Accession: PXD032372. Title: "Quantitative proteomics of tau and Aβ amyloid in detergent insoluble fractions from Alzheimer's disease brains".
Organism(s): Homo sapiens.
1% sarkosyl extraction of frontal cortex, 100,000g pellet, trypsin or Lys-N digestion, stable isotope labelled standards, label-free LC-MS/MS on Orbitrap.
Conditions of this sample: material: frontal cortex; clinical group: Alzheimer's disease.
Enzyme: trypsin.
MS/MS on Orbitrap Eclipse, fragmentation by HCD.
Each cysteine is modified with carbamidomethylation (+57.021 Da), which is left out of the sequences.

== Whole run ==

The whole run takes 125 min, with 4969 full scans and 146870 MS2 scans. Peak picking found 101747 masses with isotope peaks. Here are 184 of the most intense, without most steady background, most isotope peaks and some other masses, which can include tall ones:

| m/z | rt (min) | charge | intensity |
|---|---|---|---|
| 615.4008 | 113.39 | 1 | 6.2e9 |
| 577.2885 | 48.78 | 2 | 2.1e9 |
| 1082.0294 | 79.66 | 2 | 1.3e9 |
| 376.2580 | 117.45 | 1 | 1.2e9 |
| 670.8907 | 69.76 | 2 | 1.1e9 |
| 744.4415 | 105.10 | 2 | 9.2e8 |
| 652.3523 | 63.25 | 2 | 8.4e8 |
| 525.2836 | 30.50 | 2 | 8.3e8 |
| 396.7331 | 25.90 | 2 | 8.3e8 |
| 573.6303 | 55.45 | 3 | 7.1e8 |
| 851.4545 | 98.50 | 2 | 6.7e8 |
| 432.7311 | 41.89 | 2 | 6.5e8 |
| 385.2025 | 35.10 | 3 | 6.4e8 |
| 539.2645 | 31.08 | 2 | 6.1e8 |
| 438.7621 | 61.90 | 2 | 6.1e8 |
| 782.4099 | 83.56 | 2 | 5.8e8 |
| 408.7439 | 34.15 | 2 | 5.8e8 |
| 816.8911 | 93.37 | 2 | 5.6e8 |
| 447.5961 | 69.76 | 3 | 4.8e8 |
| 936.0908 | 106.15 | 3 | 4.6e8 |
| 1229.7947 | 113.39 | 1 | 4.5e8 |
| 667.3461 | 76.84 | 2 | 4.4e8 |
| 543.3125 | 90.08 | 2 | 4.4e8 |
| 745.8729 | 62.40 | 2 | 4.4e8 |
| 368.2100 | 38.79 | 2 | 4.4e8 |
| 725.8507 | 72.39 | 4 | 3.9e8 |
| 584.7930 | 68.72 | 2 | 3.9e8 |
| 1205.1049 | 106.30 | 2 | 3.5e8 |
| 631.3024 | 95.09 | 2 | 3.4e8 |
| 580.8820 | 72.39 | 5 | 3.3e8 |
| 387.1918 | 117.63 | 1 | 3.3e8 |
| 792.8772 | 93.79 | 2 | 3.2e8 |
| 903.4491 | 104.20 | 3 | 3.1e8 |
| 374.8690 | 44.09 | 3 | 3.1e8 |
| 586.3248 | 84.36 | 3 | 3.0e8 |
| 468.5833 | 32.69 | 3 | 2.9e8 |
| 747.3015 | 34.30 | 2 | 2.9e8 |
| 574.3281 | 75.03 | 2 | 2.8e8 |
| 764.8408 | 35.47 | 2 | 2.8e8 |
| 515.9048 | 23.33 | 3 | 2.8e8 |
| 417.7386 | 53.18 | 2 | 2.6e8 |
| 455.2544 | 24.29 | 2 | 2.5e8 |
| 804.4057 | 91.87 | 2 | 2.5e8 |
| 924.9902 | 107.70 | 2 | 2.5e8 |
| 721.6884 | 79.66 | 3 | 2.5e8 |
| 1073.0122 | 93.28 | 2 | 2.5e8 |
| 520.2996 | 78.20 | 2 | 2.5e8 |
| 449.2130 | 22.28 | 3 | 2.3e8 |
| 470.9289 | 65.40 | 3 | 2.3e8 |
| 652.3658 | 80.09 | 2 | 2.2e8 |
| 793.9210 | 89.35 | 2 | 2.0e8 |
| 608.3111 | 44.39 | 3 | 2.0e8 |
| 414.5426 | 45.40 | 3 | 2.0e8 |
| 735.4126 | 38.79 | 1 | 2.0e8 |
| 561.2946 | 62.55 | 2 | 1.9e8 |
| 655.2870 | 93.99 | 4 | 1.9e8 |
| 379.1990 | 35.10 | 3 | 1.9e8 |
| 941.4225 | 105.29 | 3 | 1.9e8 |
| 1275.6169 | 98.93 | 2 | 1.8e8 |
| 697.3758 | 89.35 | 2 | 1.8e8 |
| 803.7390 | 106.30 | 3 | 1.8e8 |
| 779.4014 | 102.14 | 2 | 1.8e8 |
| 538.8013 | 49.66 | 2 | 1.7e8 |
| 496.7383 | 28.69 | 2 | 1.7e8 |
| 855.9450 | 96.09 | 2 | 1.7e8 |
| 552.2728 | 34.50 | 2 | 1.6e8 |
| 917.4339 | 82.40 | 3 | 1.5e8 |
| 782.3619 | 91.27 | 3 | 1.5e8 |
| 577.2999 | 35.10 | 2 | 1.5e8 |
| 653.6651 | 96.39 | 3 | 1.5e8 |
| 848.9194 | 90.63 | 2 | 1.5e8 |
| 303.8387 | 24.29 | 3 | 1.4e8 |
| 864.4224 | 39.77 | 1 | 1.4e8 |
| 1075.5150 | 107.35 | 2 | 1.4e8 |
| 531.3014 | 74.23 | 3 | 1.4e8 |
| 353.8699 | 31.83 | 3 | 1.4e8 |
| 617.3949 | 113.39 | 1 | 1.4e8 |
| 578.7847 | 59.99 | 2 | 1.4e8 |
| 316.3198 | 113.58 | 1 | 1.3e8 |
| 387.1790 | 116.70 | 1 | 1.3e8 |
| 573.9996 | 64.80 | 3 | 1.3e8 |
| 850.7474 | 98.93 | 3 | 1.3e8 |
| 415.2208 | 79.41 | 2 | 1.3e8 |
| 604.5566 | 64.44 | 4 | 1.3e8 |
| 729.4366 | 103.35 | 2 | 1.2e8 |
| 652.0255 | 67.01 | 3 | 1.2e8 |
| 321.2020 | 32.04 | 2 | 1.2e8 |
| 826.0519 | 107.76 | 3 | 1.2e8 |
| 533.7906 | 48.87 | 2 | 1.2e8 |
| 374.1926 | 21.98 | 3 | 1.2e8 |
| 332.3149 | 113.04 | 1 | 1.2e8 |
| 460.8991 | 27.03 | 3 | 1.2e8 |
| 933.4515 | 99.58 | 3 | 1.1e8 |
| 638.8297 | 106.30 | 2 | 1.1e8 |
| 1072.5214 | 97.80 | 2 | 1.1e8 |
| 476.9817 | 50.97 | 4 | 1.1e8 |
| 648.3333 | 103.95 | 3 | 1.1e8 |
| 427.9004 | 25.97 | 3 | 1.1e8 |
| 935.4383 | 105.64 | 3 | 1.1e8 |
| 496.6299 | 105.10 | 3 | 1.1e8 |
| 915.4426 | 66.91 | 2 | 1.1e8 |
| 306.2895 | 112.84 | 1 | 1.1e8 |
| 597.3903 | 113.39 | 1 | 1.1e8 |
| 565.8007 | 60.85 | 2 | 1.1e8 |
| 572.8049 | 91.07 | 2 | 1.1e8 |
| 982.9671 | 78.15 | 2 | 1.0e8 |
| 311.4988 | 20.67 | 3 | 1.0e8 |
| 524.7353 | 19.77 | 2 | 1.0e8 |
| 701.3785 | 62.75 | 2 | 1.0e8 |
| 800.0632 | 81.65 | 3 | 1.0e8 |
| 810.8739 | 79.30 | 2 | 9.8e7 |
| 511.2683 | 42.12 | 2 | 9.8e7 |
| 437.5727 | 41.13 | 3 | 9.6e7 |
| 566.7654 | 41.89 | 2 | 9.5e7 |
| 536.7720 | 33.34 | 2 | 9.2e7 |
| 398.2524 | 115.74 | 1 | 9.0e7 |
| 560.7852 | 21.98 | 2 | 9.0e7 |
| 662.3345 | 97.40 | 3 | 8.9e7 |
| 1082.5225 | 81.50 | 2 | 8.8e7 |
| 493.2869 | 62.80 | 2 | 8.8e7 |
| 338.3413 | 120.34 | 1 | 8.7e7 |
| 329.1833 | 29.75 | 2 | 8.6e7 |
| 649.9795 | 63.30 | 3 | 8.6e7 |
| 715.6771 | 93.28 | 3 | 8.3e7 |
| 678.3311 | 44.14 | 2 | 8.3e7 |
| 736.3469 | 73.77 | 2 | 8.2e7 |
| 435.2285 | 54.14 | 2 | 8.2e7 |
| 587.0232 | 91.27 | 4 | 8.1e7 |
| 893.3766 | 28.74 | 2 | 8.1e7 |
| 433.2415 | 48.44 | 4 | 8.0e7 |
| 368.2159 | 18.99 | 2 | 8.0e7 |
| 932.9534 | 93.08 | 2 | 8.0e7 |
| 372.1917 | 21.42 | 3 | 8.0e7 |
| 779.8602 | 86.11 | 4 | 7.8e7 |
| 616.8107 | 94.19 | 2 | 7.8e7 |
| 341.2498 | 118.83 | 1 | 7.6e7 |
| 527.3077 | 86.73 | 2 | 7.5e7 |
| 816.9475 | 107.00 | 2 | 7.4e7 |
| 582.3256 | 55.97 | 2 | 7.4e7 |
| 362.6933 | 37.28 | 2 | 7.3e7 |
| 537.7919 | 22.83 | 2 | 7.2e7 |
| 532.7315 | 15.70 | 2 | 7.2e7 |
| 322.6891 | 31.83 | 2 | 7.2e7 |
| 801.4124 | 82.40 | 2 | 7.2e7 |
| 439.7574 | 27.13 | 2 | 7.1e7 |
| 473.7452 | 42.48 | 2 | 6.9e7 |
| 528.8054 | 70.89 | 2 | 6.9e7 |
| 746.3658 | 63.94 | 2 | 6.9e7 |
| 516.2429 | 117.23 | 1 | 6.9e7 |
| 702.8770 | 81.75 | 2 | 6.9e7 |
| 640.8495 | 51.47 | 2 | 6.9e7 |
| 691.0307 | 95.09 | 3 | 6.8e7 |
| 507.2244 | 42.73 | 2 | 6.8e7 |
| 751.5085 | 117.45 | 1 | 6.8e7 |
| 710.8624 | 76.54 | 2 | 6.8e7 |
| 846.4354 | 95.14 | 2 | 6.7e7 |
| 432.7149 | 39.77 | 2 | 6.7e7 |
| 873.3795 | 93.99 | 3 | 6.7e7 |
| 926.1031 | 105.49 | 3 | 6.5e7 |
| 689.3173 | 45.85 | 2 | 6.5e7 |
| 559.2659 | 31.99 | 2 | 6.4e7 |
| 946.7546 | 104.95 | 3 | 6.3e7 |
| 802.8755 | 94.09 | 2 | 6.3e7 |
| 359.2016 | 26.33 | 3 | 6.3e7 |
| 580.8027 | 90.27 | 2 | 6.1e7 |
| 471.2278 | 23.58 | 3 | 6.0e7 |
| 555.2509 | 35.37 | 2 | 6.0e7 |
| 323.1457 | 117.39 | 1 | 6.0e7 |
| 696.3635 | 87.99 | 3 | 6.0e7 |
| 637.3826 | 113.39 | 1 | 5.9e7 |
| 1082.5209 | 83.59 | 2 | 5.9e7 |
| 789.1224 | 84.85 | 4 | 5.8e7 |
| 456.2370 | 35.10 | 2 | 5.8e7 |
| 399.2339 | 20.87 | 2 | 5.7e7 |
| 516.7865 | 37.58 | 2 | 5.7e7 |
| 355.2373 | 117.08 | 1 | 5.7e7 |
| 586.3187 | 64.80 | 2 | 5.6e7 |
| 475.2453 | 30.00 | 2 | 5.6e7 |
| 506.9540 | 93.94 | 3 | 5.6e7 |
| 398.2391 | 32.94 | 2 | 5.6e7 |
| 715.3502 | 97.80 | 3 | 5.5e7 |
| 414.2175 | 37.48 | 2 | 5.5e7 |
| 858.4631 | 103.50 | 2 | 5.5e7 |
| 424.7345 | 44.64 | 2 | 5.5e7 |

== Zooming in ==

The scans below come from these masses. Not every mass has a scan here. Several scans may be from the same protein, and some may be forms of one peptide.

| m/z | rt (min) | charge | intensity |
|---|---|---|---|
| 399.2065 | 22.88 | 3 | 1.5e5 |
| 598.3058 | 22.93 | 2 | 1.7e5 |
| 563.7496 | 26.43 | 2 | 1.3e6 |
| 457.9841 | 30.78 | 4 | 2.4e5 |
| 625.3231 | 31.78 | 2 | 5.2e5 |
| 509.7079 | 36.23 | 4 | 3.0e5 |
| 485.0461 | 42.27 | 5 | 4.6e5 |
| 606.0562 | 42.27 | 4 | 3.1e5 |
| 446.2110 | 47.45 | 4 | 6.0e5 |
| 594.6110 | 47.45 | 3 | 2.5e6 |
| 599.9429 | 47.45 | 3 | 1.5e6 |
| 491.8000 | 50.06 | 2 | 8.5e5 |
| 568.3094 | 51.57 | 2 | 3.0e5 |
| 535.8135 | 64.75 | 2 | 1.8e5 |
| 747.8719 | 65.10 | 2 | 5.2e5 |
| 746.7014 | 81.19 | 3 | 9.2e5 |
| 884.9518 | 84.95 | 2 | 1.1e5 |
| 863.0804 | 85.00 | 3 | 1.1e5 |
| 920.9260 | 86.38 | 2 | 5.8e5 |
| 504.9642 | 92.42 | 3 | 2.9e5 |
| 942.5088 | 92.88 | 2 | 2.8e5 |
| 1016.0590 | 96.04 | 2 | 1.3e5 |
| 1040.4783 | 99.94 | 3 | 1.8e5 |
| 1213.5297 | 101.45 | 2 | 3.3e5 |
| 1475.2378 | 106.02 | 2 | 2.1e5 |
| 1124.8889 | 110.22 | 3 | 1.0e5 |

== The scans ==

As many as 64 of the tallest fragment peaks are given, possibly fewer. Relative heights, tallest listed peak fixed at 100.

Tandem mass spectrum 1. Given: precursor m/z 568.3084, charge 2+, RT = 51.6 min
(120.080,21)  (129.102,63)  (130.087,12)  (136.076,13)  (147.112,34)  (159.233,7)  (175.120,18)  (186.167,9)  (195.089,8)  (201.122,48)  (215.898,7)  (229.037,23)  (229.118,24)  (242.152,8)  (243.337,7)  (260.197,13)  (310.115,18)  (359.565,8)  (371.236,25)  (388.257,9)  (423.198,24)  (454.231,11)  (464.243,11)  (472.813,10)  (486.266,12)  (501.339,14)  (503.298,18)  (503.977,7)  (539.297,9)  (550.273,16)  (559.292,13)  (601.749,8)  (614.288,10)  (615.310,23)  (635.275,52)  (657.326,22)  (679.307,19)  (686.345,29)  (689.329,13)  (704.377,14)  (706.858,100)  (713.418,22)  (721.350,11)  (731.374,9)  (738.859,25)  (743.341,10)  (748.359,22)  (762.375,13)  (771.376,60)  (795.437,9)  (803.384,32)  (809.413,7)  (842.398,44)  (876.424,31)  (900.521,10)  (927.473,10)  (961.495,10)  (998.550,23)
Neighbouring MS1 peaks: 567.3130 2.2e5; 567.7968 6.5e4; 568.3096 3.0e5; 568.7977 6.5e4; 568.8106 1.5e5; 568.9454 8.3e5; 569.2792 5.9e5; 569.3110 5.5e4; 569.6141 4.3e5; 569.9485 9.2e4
Best candidate: HGDLPDIQIK (99%)
Protein: DNA-dependent protein kinase catalytic subunit (PRKDC, P78527)
Assigned peaks: 147.112 [y1] | 260.197 [y2] | 388.257 [y3] | 501.339 [y4] | 713.418 [y6] | 998.550 [y9] | 195.089 [b2] | 310.115 [b3] | 423.198 [b4] | 635.275 [b6] | 748.359 [b7] | 876.424 [b8] | 129.102 [y1-H2O] | 130.087 [y1-NH3] | 454.231 [internal-PDIQ]

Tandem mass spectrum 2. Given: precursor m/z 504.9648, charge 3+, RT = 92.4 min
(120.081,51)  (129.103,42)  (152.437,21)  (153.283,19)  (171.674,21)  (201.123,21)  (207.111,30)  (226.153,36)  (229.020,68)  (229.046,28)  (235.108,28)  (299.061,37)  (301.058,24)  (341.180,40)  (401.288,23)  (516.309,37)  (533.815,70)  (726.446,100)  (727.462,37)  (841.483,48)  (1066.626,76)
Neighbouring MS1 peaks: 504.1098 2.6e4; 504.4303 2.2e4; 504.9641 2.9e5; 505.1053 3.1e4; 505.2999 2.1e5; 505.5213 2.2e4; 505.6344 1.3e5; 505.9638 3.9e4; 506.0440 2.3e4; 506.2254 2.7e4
Best candidate: ISFVPKDPIDLLR (99%)
Protein: FERM and PDZ domain-containing protein 4 (FRMPD4, Q14CM0)
Assigned peaks: 401.288 [y3] | 516.309 [y4] | 726.446 [y6] | 841.483 [y7] | 1066.626 [y9] | 533.815 [y9++] | 201.123 [b2] | 207.111 [internal-SF-CO] | 226.153 [internal-PK] | 235.108 [internal-SF] | 341.180 [internal-PKD] | 120.081 [imm. F]

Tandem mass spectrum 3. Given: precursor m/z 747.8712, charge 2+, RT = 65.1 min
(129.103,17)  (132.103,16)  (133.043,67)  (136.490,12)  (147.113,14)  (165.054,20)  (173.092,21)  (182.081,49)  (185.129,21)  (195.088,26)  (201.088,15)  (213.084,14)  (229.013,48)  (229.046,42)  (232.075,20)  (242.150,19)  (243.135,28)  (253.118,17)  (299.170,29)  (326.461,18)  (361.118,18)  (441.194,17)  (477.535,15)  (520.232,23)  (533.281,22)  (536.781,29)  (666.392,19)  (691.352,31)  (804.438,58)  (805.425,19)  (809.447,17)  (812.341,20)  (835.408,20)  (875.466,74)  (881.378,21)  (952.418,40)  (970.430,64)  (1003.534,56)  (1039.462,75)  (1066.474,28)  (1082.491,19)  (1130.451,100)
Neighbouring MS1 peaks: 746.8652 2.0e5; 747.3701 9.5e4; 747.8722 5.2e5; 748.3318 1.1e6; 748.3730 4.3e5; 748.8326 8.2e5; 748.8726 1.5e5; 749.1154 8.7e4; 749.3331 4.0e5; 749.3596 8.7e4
Best candidate: GHPLGATGLAQCAEL (99%)
Protein: Sterol carrier protein 2 (SCP2, P22307)
Assigned peaks: 132.103 [y1] | 195.088 [b2] | 533.281 [b6] | 691.352 [b8] | 804.438 [b9] | 875.466 [b10] | 1003.534 [b11] | 243.135 [y2-H2O] | 242.150 [internal-LGA] | 361.118 [internal-CAE] | 133.043 [imm. C(cam)]

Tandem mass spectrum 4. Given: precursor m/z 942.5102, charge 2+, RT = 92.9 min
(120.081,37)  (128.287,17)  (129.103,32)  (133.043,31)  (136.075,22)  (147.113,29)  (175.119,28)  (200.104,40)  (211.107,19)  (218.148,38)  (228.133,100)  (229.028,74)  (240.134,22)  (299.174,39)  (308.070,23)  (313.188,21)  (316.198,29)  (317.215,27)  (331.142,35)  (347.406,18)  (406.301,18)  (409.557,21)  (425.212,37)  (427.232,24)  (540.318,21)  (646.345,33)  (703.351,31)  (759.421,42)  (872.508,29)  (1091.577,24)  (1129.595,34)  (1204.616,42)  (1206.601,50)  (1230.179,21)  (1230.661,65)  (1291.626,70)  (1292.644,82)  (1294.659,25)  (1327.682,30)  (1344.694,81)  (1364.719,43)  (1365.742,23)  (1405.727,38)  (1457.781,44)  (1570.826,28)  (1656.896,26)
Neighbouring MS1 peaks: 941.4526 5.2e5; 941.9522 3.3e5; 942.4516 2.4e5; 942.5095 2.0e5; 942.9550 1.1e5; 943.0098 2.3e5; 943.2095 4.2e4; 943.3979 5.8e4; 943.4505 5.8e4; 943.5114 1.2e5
Best candidate: VQAQLNTEQLLDDVVAK (99%)
Protein: UAP56-interacting factor (FYTTD1, Q96QD9)
Assigned peaks: 147.113 [y1] | 218.148 [y2] | 317.215 [y3] | 646.345 [y6] | 759.421 [y7] | 872.508 [y8] | 1129.595 [y10] | 1230.661 [y11] | 1344.694 [y12] | 1457.781 [y13] | 1656.896 [y15] | 228.133 [b2] | 299.174 [b3] | 427.232 [b4] | 540.318 [b5] | 129.103 [y1-H2O] | 1327.682 [y12-NH3] | 211.107 [b2-NH3] | 200.104 [internal-QA] | 313.188 [internal-AQL]

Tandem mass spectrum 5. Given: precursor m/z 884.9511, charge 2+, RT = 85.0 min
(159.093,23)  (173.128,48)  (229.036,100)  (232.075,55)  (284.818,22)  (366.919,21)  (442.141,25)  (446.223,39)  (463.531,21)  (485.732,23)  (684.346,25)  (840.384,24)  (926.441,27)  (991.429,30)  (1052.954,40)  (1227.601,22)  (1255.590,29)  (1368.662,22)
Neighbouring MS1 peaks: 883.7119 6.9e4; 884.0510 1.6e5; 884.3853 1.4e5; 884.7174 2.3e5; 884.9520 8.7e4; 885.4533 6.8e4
Best candidate: TVSLLDENNVSSYLSK (60%)
Protein: DNA-dependent protein kinase catalytic subunit (PRKDC, P78527), if the peptide is right
Assigned peaks: 684.346 [y6] | 1255.590 [y11] | 1368.662 [y12] | 173.128 [a2]

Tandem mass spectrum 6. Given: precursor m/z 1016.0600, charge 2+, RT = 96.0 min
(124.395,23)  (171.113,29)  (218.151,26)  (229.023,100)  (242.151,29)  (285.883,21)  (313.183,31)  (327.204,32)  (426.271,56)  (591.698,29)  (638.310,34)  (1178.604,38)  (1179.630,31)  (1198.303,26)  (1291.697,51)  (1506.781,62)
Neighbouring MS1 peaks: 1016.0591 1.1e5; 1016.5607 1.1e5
Best candidate: VAAALVSQIQLEAVQEYAK (99%)
Protein: A-kinase anchor protein 9 (AKAP9, Q99996)
Assigned peaks: 218.151 [y2] | 638.310 [y5] | 1178.604 [y10] | 1291.697 [y11] | 1506.781 [y13] | 171.113 [b2] | 242.151 [b3] | 313.183 [b4] | 426.271 [b5] | 327.204 [internal-AAAL]

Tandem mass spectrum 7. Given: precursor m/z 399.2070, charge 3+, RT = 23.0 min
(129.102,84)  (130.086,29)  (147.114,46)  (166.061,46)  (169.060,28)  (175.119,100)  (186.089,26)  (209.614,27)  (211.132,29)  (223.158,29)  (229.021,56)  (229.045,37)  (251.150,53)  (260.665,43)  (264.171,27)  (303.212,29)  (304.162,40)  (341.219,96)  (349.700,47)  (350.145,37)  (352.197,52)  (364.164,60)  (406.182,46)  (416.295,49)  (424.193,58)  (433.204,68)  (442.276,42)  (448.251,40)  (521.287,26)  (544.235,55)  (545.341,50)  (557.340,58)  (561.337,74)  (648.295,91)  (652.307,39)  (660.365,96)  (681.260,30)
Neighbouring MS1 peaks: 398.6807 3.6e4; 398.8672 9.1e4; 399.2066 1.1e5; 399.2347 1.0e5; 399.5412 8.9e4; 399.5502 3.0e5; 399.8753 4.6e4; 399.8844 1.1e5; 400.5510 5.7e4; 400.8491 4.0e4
Best candidate: IHTPVSQEER (95%)
Protein: A-kinase anchor protein 9 (AKAP9, Q99996)
Assigned peaks: 175.119 [y1] | 304.162 [y2] | 433.204 [y3] | 648.295 [y5] | 251.150 [b2] | 352.197 [b3] | 544.235 [y4-NH3] | 223.158 [a2]

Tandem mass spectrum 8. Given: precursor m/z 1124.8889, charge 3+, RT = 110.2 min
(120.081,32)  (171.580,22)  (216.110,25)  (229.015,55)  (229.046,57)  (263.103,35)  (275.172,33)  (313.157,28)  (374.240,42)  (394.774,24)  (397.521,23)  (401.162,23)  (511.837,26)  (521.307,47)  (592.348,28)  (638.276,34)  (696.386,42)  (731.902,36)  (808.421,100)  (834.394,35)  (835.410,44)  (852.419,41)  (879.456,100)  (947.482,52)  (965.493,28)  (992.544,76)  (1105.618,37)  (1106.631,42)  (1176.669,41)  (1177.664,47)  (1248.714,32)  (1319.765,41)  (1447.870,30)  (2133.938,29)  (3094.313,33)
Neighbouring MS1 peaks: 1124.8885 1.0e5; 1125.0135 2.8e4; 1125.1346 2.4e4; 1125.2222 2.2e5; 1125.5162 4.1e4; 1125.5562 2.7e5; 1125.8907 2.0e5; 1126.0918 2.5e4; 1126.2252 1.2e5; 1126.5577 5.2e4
Best candidate: EVFDFLTILQCCPTSDGAAAAILASEAFVQK (90%)
Protein: Sterol carrier protein 2 (SCP2, P22307)
Assigned peaks: 275.172 [y2] | 374.240 [y3] | 521.307 [y4] | 592.348 [y5] | 808.421 [y7] | 879.456 [y8] | 992.544 [y9] | 1105.618 [y10] | 1176.669 [y11] | 638.276 [b5] | 852.419 [b7] | 965.493 [b8] | 834.394 [b7-H2O] | 947.482 [b8-H2O] | 263.103 [internal-FD] | 120.081 [imm. F] | 1177.664 [y11 M+1]

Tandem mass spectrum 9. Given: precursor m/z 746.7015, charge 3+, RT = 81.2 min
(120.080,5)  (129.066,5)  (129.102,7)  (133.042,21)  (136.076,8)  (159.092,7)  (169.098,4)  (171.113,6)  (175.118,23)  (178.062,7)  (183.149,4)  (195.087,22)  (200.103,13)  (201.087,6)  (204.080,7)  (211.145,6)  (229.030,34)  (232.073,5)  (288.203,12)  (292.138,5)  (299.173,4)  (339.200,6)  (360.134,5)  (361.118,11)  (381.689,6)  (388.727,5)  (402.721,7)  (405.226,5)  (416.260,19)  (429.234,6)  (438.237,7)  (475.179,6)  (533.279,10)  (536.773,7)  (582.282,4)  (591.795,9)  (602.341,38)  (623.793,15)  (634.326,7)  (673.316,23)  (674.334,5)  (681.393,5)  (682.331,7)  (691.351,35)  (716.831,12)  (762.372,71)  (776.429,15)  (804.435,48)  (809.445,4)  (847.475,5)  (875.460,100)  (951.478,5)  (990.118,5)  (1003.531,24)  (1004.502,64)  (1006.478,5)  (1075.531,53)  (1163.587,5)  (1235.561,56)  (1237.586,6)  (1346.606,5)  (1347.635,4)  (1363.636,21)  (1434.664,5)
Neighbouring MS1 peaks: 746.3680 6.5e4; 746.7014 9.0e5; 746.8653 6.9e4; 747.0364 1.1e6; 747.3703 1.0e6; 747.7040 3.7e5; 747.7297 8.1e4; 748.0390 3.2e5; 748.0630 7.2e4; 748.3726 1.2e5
Against scan 3, the neutral mass is about 743.35 Da heavier. Recurring here: scan 3's b2, b6, b8, b9, b10 and b11.
Best candidate: GHPLGATGLAQCAELCWQLR (99%)
Protein: Sterol carrier protein 2 (SCP2, P22307)
Assigned peaks: 175.118 [y1] | 288.203 [y2] | 416.260 [y3] | 602.341 [y4] | 762.372 [y5] | 381.689 [y5++] | 1004.502 [y7] | 1075.531 [y8] | 1235.561 [y9] | 1434.664 [y11] | 195.087 [b2] | 292.138 [b3] | 405.226 [b4] | 533.279 [b6] | 634.326 [b7] | 691.351 [b8] | 804.435 [b9] | 402.721 [b9++] | 875.460 [b10] | 438.237 [b10++] | 1003.531 [b11] | 582.282 [b12++] | 1363.636 [b14] | 682.331 [b14++] | 429.234 [b10-H2O++] | 1346.606 [b14-NH3] | 673.316 [b14-H2O++] | 847.475 [a10] | 129.066 [internal-GA] | 171.113 [internal-LG] | 183.149 [internal-PL-CO] | 200.103 [internal-AQ] | 201.087 [internal-AE] | 204.080 [internal-CA-CO] | 211.145 [internal-PL] | 232.073 [internal-CA] | 339.200 [internal-PLGA] | 360.134 [internal-AQC] | 361.118 [internal-CAE] | 133.042 [imm. C(cam)] | 159.092 [imm. W]

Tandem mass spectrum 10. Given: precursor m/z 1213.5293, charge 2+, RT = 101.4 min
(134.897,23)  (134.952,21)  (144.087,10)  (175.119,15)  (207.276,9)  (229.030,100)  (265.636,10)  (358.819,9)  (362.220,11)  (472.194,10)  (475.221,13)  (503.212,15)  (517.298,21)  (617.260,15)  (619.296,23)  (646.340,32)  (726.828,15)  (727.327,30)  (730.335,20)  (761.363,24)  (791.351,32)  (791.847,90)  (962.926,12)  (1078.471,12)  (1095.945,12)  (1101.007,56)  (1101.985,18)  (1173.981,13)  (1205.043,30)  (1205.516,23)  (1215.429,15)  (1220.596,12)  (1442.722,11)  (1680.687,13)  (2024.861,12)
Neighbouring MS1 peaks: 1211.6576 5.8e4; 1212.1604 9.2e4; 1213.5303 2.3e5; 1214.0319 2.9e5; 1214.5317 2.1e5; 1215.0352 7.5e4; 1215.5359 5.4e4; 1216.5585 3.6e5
Best candidate: (pyro)-QDYINLDESEAAAFDDEWRR (90%)
Protein: Myeloid leukemia factor 2 (MLF2, Q15773)
Assigned peaks: 175.119 [y1] | 517.298 [y3] | 646.340 [y4] | 761.363 [y5] | 726.828 [y12++] | 791.351 [y13++] | 503.212 [b4] | 617.260 [b5] | 730.335 [b6] | 475.221 [a4]

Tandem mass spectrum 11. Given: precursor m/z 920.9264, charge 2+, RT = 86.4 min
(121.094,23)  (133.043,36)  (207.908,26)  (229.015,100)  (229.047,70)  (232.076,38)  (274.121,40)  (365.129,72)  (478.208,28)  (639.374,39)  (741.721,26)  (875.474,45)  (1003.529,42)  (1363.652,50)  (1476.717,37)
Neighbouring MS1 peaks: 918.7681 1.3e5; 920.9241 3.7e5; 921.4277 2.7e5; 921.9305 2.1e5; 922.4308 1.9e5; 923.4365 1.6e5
Against scan 3, this peptide measures about 346.11 Da heavier. Recurring here: that scan's b10 and b11. Shifted by that mass: that scan's y1 to 478.208 (y3 here).
Best candidate: GHPLGATGLAQCAELCW (90%)
Protein: Sterol carrier protein 2 (SCP2, P22307)
Assigned peaks: 365.129 [y2] | 478.208 [y3] | 875.474 [b10] | 1003.529 [b11] | 1363.652 [b14] | 1476.717 [b15] | 232.076 [internal-CA] | 274.121 [internal-LC] | 133.043 [imm. C(cam)]

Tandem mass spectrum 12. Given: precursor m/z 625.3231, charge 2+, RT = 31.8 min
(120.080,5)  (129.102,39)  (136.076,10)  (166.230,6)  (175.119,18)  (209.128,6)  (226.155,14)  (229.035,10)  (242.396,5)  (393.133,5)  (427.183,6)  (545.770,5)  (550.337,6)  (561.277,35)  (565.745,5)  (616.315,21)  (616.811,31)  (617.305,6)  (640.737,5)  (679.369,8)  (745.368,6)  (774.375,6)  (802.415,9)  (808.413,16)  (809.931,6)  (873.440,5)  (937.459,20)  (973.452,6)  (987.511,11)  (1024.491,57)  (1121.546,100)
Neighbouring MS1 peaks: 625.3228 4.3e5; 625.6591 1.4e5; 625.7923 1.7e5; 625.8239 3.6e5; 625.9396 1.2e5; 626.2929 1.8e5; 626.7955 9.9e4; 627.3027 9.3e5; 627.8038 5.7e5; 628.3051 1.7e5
Best candidate: KPSEEEYVIR (99%)
Protein: Rho guanine nucleotide exchange factor 6 (ARHGEF6, Q15052)
Assigned peaks: 175.119 [y1] | 550.337 [y4] | 679.369 [y5] | 808.413 [y6] | 937.459 [y7] | 1024.491 [y8] | 1121.546 [y9] | 561.277 [y9++] | 226.155 [b2] | 209.128 [b2-NH3] | 616.315 [p-H2O++] | 616.811 [p-NH3++] | 136.076 [imm. Y]

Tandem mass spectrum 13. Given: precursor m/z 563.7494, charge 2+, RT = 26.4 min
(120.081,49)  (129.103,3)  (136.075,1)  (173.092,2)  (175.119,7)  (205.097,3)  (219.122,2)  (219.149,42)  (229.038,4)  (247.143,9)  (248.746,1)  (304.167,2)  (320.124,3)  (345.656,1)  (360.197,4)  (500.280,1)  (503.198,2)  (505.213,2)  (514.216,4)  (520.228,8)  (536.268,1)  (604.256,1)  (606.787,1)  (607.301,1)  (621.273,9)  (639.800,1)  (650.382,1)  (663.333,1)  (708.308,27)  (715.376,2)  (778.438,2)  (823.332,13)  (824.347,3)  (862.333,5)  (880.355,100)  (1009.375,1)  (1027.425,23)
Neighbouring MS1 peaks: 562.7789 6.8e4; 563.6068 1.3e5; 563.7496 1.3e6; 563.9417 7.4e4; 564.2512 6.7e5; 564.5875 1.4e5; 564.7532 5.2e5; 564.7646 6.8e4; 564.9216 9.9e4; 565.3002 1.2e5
Best candidate: VFGDSTCGQR (99%)
Protein: Sterol carrier protein 2 (SCP2, P22307)
Assigned peaks: 175.119 [y1] | 360.197 [y3] | 520.228 [y4] | 621.273 [y5] | 708.308 [y6] | 823.332 [y7] | 880.355 [y8] | 1027.425 [y9] | 514.216 [y9++] | 247.143 [b2] | 304.167 [b3] | 503.198 [y4-NH3] | 345.656 [y6-H2O++] | 505.213 [y9-H2O++] | 219.149 [a2] | 205.097 [internal-FG] | 320.124 [internal-FGD] | 120.081 [imm. F]

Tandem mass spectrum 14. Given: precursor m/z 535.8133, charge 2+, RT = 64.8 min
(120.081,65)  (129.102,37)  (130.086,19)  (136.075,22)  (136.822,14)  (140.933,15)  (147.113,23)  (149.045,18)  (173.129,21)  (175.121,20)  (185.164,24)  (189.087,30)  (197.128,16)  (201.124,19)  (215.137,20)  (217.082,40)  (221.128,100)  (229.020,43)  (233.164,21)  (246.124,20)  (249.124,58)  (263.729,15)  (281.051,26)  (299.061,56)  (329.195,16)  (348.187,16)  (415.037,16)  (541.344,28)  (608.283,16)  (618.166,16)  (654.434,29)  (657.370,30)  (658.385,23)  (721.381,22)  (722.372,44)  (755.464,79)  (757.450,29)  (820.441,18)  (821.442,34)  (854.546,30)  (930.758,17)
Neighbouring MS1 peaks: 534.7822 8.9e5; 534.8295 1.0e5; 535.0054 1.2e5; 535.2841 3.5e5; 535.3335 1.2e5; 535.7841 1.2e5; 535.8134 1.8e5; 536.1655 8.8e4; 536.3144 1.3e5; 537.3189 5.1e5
Best candidate: SEVTLLVGPR (99%)
Protein: FERM and PDZ domain-containing protein 4 (FRMPD4, Q14CM0)
Assigned peaks: 175.121 [y1] | 329.195 [y3] | 541.344 [y5] | 654.434 [y6] | 755.464 [y7] | 854.546 [y8] | 217.082 [b2] | 189.087 [a2]

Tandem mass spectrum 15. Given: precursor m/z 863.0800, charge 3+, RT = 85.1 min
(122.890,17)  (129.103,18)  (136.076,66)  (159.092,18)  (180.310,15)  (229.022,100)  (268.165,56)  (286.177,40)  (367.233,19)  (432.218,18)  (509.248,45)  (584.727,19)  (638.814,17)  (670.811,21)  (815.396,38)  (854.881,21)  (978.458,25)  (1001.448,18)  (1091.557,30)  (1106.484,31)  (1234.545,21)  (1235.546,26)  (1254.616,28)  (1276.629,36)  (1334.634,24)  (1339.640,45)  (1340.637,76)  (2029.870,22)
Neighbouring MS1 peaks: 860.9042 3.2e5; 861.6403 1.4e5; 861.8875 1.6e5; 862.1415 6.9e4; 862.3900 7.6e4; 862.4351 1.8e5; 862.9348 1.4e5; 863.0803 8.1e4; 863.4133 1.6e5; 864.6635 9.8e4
Best candidate: RDPVAFEYLYVQSCNDVVQER (90%)
Protein: FERM and PDZ domain-containing protein 4 (FRMPD4, Q14CM0)
Assigned peaks: 432.218 [y3] | 1106.484 [y9] | 1234.545 [y10] | 815.396 [b7] | 978.458 [b8] | 1091.557 [b9] | 1254.616 [b10] | 1001.448 [y8-H2O] | 268.165 [internal-PVA] | 136.076 [imm. Y] | 1235.546 [y10 M+1]

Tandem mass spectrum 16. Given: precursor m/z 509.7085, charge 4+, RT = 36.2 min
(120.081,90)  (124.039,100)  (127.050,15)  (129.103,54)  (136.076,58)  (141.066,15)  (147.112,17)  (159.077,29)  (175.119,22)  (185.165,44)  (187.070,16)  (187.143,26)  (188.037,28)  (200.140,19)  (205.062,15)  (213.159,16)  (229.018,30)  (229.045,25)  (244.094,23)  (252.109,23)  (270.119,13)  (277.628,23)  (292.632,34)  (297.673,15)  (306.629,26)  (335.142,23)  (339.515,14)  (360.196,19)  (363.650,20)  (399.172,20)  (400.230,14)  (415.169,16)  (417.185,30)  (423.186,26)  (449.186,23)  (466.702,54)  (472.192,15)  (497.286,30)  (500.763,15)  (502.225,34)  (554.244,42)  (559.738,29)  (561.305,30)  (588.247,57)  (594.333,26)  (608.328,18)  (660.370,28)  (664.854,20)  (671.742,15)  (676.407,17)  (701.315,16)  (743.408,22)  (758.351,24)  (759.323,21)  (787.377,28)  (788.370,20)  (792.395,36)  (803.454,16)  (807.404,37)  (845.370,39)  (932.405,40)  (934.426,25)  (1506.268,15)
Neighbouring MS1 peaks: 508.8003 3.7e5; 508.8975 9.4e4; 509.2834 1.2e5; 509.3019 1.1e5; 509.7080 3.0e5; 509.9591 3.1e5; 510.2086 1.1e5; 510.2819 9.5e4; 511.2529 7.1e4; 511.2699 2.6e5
Best candidate: GM(ox)GGHGYGGAGDASSGFHGGHF (90%)
Protein: Heterogeneous nuclear ribonucleoprotein H3 (HNRNPH3, P31942)
Assigned peaks: 417.185 [y4] | 554.244 [y5] | 277.628 [y5++] | 701.315 [y6] | 758.351 [y7] | 845.370 [y8] | 423.186 [y8++] | 932.405 [y9] | 466.702 [y9++] | 502.225 [y10++] | 559.738 [y11++] | 588.247 [y12++] | 205.062 [b2] | 141.066 [b2-CH4SO] | 449.186 [b6-CH4SO] | 244.094 [internal-AGD] | 252.109 [internal-GGH] | 415.169 [internal-GHGY] | 120.081 [imm. F] | 136.076 [imm. Y]

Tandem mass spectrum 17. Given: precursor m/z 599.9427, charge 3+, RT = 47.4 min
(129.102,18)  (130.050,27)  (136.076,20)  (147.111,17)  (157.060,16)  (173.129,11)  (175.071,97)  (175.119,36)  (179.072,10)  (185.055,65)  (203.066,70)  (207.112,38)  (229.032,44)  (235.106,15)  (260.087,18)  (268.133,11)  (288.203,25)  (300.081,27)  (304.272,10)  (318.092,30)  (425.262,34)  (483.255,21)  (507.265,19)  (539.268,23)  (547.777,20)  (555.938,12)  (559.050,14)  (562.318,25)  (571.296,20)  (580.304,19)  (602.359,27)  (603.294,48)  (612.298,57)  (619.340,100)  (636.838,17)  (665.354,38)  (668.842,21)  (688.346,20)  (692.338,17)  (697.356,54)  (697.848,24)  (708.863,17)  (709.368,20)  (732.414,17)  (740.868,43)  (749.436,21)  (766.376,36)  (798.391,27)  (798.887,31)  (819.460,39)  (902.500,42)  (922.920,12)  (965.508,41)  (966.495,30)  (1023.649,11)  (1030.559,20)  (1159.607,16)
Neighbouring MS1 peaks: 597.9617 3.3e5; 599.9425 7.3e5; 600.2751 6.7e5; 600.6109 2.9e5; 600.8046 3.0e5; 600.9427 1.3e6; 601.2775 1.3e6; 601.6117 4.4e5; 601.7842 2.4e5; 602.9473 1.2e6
Best candidate: DSDSGLEQM(ox)SIGHHIR (99%)
Protein: Myeloid leukemia factor 2 (MLF2, Q15773)
Assigned peaks: 175.119 [y1] | 288.203 [y2] | 425.262 [y3] | 562.318 [y4] | 619.340 [y5] | 819.460 [y7] | 966.495 [y8] | 547.777 [y9++] | 612.298 [y10++] | 668.842 [y11++] | 697.356 [y12++] | 740.868 [y13++] | 798.391 [y14++] | 203.066 [b2] | 318.092 [b3] | 902.500 [y8-CH4SO] | 539.268 [y9-NH3++] | 580.304 [y10-CH4SO++] | 603.294 [y10-H2O++] | 636.838 [y11-CH4SO++] | 665.354 [y12-CH4SO++] | 688.346 [y12-H2O++] | 185.055 [b2-H2O] | 300.081 [b3-H2O] | 175.071 [a2] | 260.087 [internal-DSG] | 798.887 [y14++ M+1]

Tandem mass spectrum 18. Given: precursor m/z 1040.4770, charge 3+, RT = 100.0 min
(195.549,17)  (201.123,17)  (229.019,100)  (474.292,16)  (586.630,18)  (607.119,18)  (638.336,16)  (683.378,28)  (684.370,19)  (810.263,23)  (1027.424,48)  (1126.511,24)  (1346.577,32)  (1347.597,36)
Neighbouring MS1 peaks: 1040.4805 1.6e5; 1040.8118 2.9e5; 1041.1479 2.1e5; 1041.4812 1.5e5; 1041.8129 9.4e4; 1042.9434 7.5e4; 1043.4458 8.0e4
Best candidate: ALADAQIPYSAVDQACVGYVFGDSTCGQR (60%)
Protein: Sterol carrier protein 2 (SCP2, P22307), if the peptide is right
Assigned peaks: 1027.424 [y9] | 1126.511 [y10] | 1346.577 [y12] | 683.378 [b7]

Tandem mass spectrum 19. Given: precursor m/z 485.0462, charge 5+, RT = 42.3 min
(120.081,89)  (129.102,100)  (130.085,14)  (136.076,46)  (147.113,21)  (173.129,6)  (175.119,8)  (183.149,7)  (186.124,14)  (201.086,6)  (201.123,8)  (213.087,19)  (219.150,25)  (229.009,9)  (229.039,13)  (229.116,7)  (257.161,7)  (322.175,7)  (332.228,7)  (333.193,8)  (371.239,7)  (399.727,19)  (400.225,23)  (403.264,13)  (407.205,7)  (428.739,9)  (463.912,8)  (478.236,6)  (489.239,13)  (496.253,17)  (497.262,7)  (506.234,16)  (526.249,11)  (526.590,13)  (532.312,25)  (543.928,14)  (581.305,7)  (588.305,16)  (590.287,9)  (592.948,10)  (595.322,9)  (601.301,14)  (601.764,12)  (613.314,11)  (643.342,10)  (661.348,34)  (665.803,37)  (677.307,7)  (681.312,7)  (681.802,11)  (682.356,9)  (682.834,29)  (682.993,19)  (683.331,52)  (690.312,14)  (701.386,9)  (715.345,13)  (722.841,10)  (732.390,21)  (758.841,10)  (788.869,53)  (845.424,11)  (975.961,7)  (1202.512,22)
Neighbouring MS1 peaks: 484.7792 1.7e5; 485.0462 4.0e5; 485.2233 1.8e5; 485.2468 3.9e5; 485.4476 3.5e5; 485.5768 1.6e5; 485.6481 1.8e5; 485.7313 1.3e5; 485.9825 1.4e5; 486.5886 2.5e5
Best candidate: FVKPGAENSRDYPDLAEEAGKK (90%)
Protein: Sterol carrier protein 2 (SCP2, P22307)
Assigned peaks: 147.113 [y1] | 332.228 [y3] | 403.264 [y4] | 532.312 [y5] | 661.348 [y6] | 732.390 [y7] | 682.993 [y19+++] | 601.301 [b11++] | 682.834 [b12++] | 788.869 [b14++] | 526.249 [b14+++] | 845.424 [b15++] | 129.102 [y1-H2O] | 130.085 [y1-NH3] | 643.342 [y6-H2O] | 322.175 [y6-H2O++] | 722.841 [b13-NH3++] | 219.150 [a2] | 186.124 [internal-GK] | 201.086 [internal-AE] | 201.123 [internal-DL-CO] | 213.087 [internal-PD] | 229.116 [internal-DL] | 257.161 [internal-AGK] | 120.081 [imm. F] | 136.076 [imm. Y]

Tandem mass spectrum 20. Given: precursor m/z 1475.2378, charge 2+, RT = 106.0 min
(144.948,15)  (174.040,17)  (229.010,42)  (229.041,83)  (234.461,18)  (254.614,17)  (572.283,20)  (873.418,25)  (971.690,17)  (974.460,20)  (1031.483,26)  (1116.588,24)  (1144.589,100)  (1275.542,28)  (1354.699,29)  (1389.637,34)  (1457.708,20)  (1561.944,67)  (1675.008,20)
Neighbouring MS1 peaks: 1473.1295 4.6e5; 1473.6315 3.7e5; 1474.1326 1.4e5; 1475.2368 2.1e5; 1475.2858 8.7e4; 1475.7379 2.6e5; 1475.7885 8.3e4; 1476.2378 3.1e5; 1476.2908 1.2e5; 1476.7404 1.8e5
Best candidate: AIYHSLGMTGIPIINVNNNCATGSTALF (60%)
Protein: Sterol carrier protein 2 (SCP2, P22307), if the peptide is right
Assigned peaks: 572.283 [b5] | 873.418 [b8] | 974.460 [b9] | 1031.483 [b10] | 1354.699 [b13]

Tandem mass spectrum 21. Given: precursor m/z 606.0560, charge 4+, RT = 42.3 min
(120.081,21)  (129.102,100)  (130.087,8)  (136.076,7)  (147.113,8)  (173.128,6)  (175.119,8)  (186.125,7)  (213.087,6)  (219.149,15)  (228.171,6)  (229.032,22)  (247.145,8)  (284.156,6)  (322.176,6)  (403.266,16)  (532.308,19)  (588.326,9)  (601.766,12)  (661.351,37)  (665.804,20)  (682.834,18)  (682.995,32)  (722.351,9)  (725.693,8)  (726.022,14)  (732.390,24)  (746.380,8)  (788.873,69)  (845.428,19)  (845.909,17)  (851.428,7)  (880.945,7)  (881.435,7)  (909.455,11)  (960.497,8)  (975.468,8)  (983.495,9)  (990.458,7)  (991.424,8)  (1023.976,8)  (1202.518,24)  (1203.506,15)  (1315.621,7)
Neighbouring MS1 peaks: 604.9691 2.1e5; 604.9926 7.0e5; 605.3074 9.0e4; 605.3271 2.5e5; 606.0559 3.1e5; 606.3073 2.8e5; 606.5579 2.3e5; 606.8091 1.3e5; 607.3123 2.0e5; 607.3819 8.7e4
The same neutral mass as scan 19, in a different charge state and at about the same time. Recurring here: that scan's b14++, b15++, y1, y4, y5, y6, y7 and y19+++.
Best candidate: FVKPGAENSRDYPDLAEEAGKK (99%)
Protein: Sterol carrier protein 2 (SCP2, P22307)
Assigned peaks: 147.113 [y1] | 403.266 [y4] | 532.308 [y5] | 661.351 [y6] | 732.390 [y7] | 960.497 [y9] | 746.380 [y13++] | 975.468 [y18++] | 1023.976 [y19++] | 682.995 [y19+++] | 725.693 [y20+++] | 247.145 [b2] | 682.834 [b12++] | 788.873 [b14++] | 845.428 [b15++] | 880.945 [b16++] | 129.102 [y1-H2O] | 130.087 [y1-NH3] | 322.176 [y6-H2O++] | 722.351 [b13-H2O++] | 219.149 [a2] | 186.125 [internal-GK] | 213.087 [internal-PD] | 228.171 [internal-VK] | 120.081 [imm. F] | 136.076 [imm. Y] | 726.022 [y20+++ M+1]

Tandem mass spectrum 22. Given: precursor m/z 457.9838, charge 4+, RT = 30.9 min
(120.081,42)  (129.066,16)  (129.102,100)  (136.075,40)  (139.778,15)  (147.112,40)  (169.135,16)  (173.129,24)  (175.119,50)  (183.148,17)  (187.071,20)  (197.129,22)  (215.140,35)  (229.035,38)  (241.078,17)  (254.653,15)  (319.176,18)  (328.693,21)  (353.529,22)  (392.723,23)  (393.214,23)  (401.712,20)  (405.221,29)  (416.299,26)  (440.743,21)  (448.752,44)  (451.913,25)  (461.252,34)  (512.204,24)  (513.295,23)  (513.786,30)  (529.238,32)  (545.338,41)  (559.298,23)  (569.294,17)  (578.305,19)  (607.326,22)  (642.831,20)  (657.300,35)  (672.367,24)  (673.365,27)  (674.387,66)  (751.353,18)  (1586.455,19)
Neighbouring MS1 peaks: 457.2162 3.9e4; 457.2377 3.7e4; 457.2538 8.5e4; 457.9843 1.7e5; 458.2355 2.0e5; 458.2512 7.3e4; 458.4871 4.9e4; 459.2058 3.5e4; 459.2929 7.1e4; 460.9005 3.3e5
Best candidate: QREDQEQLQEEIKR (90%)
Protein: A-kinase anchor protein 9 (AKAP9, Q99996)
Assigned peaks: 175.119 [y1] | 416.299 [y3] | 545.338 [y4] | 674.387 [y5] | 529.238 [b4] | 657.300 [b5] | 328.693 [y5-H2O++] | 392.723 [y6-H2O++] | 393.214 [y6-NH3++] | 513.295 [y8-H2O++] | 513.786 [y8-NH3++] | 578.305 [y9-NH3++] | 512.204 [b4-NH3]

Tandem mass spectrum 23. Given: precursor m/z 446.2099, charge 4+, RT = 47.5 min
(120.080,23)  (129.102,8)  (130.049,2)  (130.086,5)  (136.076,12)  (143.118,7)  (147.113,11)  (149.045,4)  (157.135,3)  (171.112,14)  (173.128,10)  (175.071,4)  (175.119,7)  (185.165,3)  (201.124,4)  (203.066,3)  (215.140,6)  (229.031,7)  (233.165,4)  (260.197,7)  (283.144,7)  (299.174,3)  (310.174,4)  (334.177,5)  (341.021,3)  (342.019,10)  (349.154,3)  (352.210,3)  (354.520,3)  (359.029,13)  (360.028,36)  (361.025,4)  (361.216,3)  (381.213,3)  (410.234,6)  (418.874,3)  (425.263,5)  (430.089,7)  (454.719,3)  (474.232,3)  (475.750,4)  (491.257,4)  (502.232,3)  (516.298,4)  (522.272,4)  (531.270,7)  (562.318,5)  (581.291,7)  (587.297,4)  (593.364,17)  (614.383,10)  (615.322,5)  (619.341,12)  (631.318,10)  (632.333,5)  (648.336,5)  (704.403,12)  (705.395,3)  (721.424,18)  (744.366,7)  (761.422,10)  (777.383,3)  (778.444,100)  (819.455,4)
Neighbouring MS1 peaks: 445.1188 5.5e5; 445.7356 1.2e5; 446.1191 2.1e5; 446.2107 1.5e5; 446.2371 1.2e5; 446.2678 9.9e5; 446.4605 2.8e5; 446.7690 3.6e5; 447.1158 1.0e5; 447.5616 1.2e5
Compared with scan 17, this peptide measures about 16.00 Da lighter. Shared peaks include scan 17's b2, y1, y3, y4, y5 and y7.
Best candidate: DSDSGLEQMSIGHHIR (90%)
Protein: Myeloid leukemia factor 2 (MLF2, Q15773)
Assigned peaks: 175.119 [y1] | 425.263 [y3] | 562.318 [y4] | 619.341 [y5] | 310.174 [y5++] | 819.455 [y7] | 410.234 [y7++] | 475.750 [y8++] | 203.066 [b2] | 531.270 [y9-NH3++] | 175.071 [a2]
Looks chimeric with: IGQGYLIK [z=2] - 147.113 [y1] | 171.112 [b2] | 260.197 [y2] | 299.174 [b3] | 593.364 [y5] | 721.424 [y6] | 778.444 [y7]

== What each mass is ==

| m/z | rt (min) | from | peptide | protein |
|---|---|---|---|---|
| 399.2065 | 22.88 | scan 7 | IHTPVSQEER | AKAP9 |
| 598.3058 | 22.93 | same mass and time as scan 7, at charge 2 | IHTPVSQEER | AKAP9 |
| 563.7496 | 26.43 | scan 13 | VFGDSTCGQR | SCP2 |
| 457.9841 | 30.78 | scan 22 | QREDQEQLQEEIKR | AKAP9 |
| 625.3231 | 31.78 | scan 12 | KPSEEEYVIR | ARHGEF6 |
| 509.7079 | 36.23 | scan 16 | GM(ox)GGHGYGGAGDASSGFHGGHF | HNRNPH3 |
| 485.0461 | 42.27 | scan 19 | FVKPGAENSRDYPDLAEEAGKK | SCP2 |
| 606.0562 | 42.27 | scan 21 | FVKPGAENSRDYPDLAEEAGKK | SCP2 |
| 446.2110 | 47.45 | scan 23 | DSDSGLEQMSIGHHIR | MLF2 |
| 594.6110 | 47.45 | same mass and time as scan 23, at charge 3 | DSDSGLEQMSIGHHIR | MLF2 |
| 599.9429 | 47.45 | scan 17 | DSDSGLEQM(ox)SIGHHIR | MLF2 |
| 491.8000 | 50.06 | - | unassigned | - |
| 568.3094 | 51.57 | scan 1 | HGDLPDIQIK | PRKDC |
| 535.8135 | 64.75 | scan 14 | SEVTLLVGPR | FRMPD4 |
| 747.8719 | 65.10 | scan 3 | GHPLGATGLAQCAEL | SCP2 |
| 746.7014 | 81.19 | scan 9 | GHPLGATGLAQCAELCWQLR | SCP2 |
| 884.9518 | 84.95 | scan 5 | TVSLLDENNVSSYLSK (uncertain) | PRKDC, if the peptide is right |
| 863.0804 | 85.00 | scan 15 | RDPVAFEYLYVQSCNDVVQER | FRMPD4 |
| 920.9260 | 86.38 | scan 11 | GHPLGATGLAQCAELCW | SCP2 |
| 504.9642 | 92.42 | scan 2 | ISFVPKDPIDLLR | FRMPD4 |
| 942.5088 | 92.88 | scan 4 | VQAQLNTEQLLDDVVAK | FYTTD1 |
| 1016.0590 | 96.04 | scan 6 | VAAALVSQIQLEAVQEYAK | AKAP9 |
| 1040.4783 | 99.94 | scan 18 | ALADAQIPYSAVDQACVGYVFGDSTCGQR (uncertain) | SCP2, if the peptide is right |
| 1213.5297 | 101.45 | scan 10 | (pyro)-QDYINLDESEAAAFDDEWRR | MLF2 |
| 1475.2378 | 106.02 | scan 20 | AIYHSLGMTGIPIINVNNNCATGSTALF (uncertain) | SCP2, if the peptide is right |
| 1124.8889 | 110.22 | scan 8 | EVFDFLTILQCCPTSDGAAAAILASEAFVQK | SCP2 |

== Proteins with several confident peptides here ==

- Scans 2, 14 and 15: 3 peptides of FERM and PDZ domain-containing protein 4 (FRMPD4, Q14CM0). These scans cover residues 287-320 and 435-444 of its 1322 residues.
- Scans 3, 8, 9, 11, 13, 19 and 21: 6 peptides of Sterol carrier protein 2 (SCP2, P22307). These scans cover residues 24-45, 65-74, 214-244 and 354-373 of its 547 residues. Scans 18 and 20 may belong here too.
- Scans 6, 7 and 22: 3 peptides of A-kinase anchor protein 9 (AKAP9, Q99996). These scans cover residues 793-802, 1619-1632 and 2551-2569 of its 3907 residues.
- Scans 10, 17 and 23: 2 peptides of Myeloid leukemia factor 2 (MLF2, Q15773). These scans cover residues 143-158 and 179-198 of its 248 residues.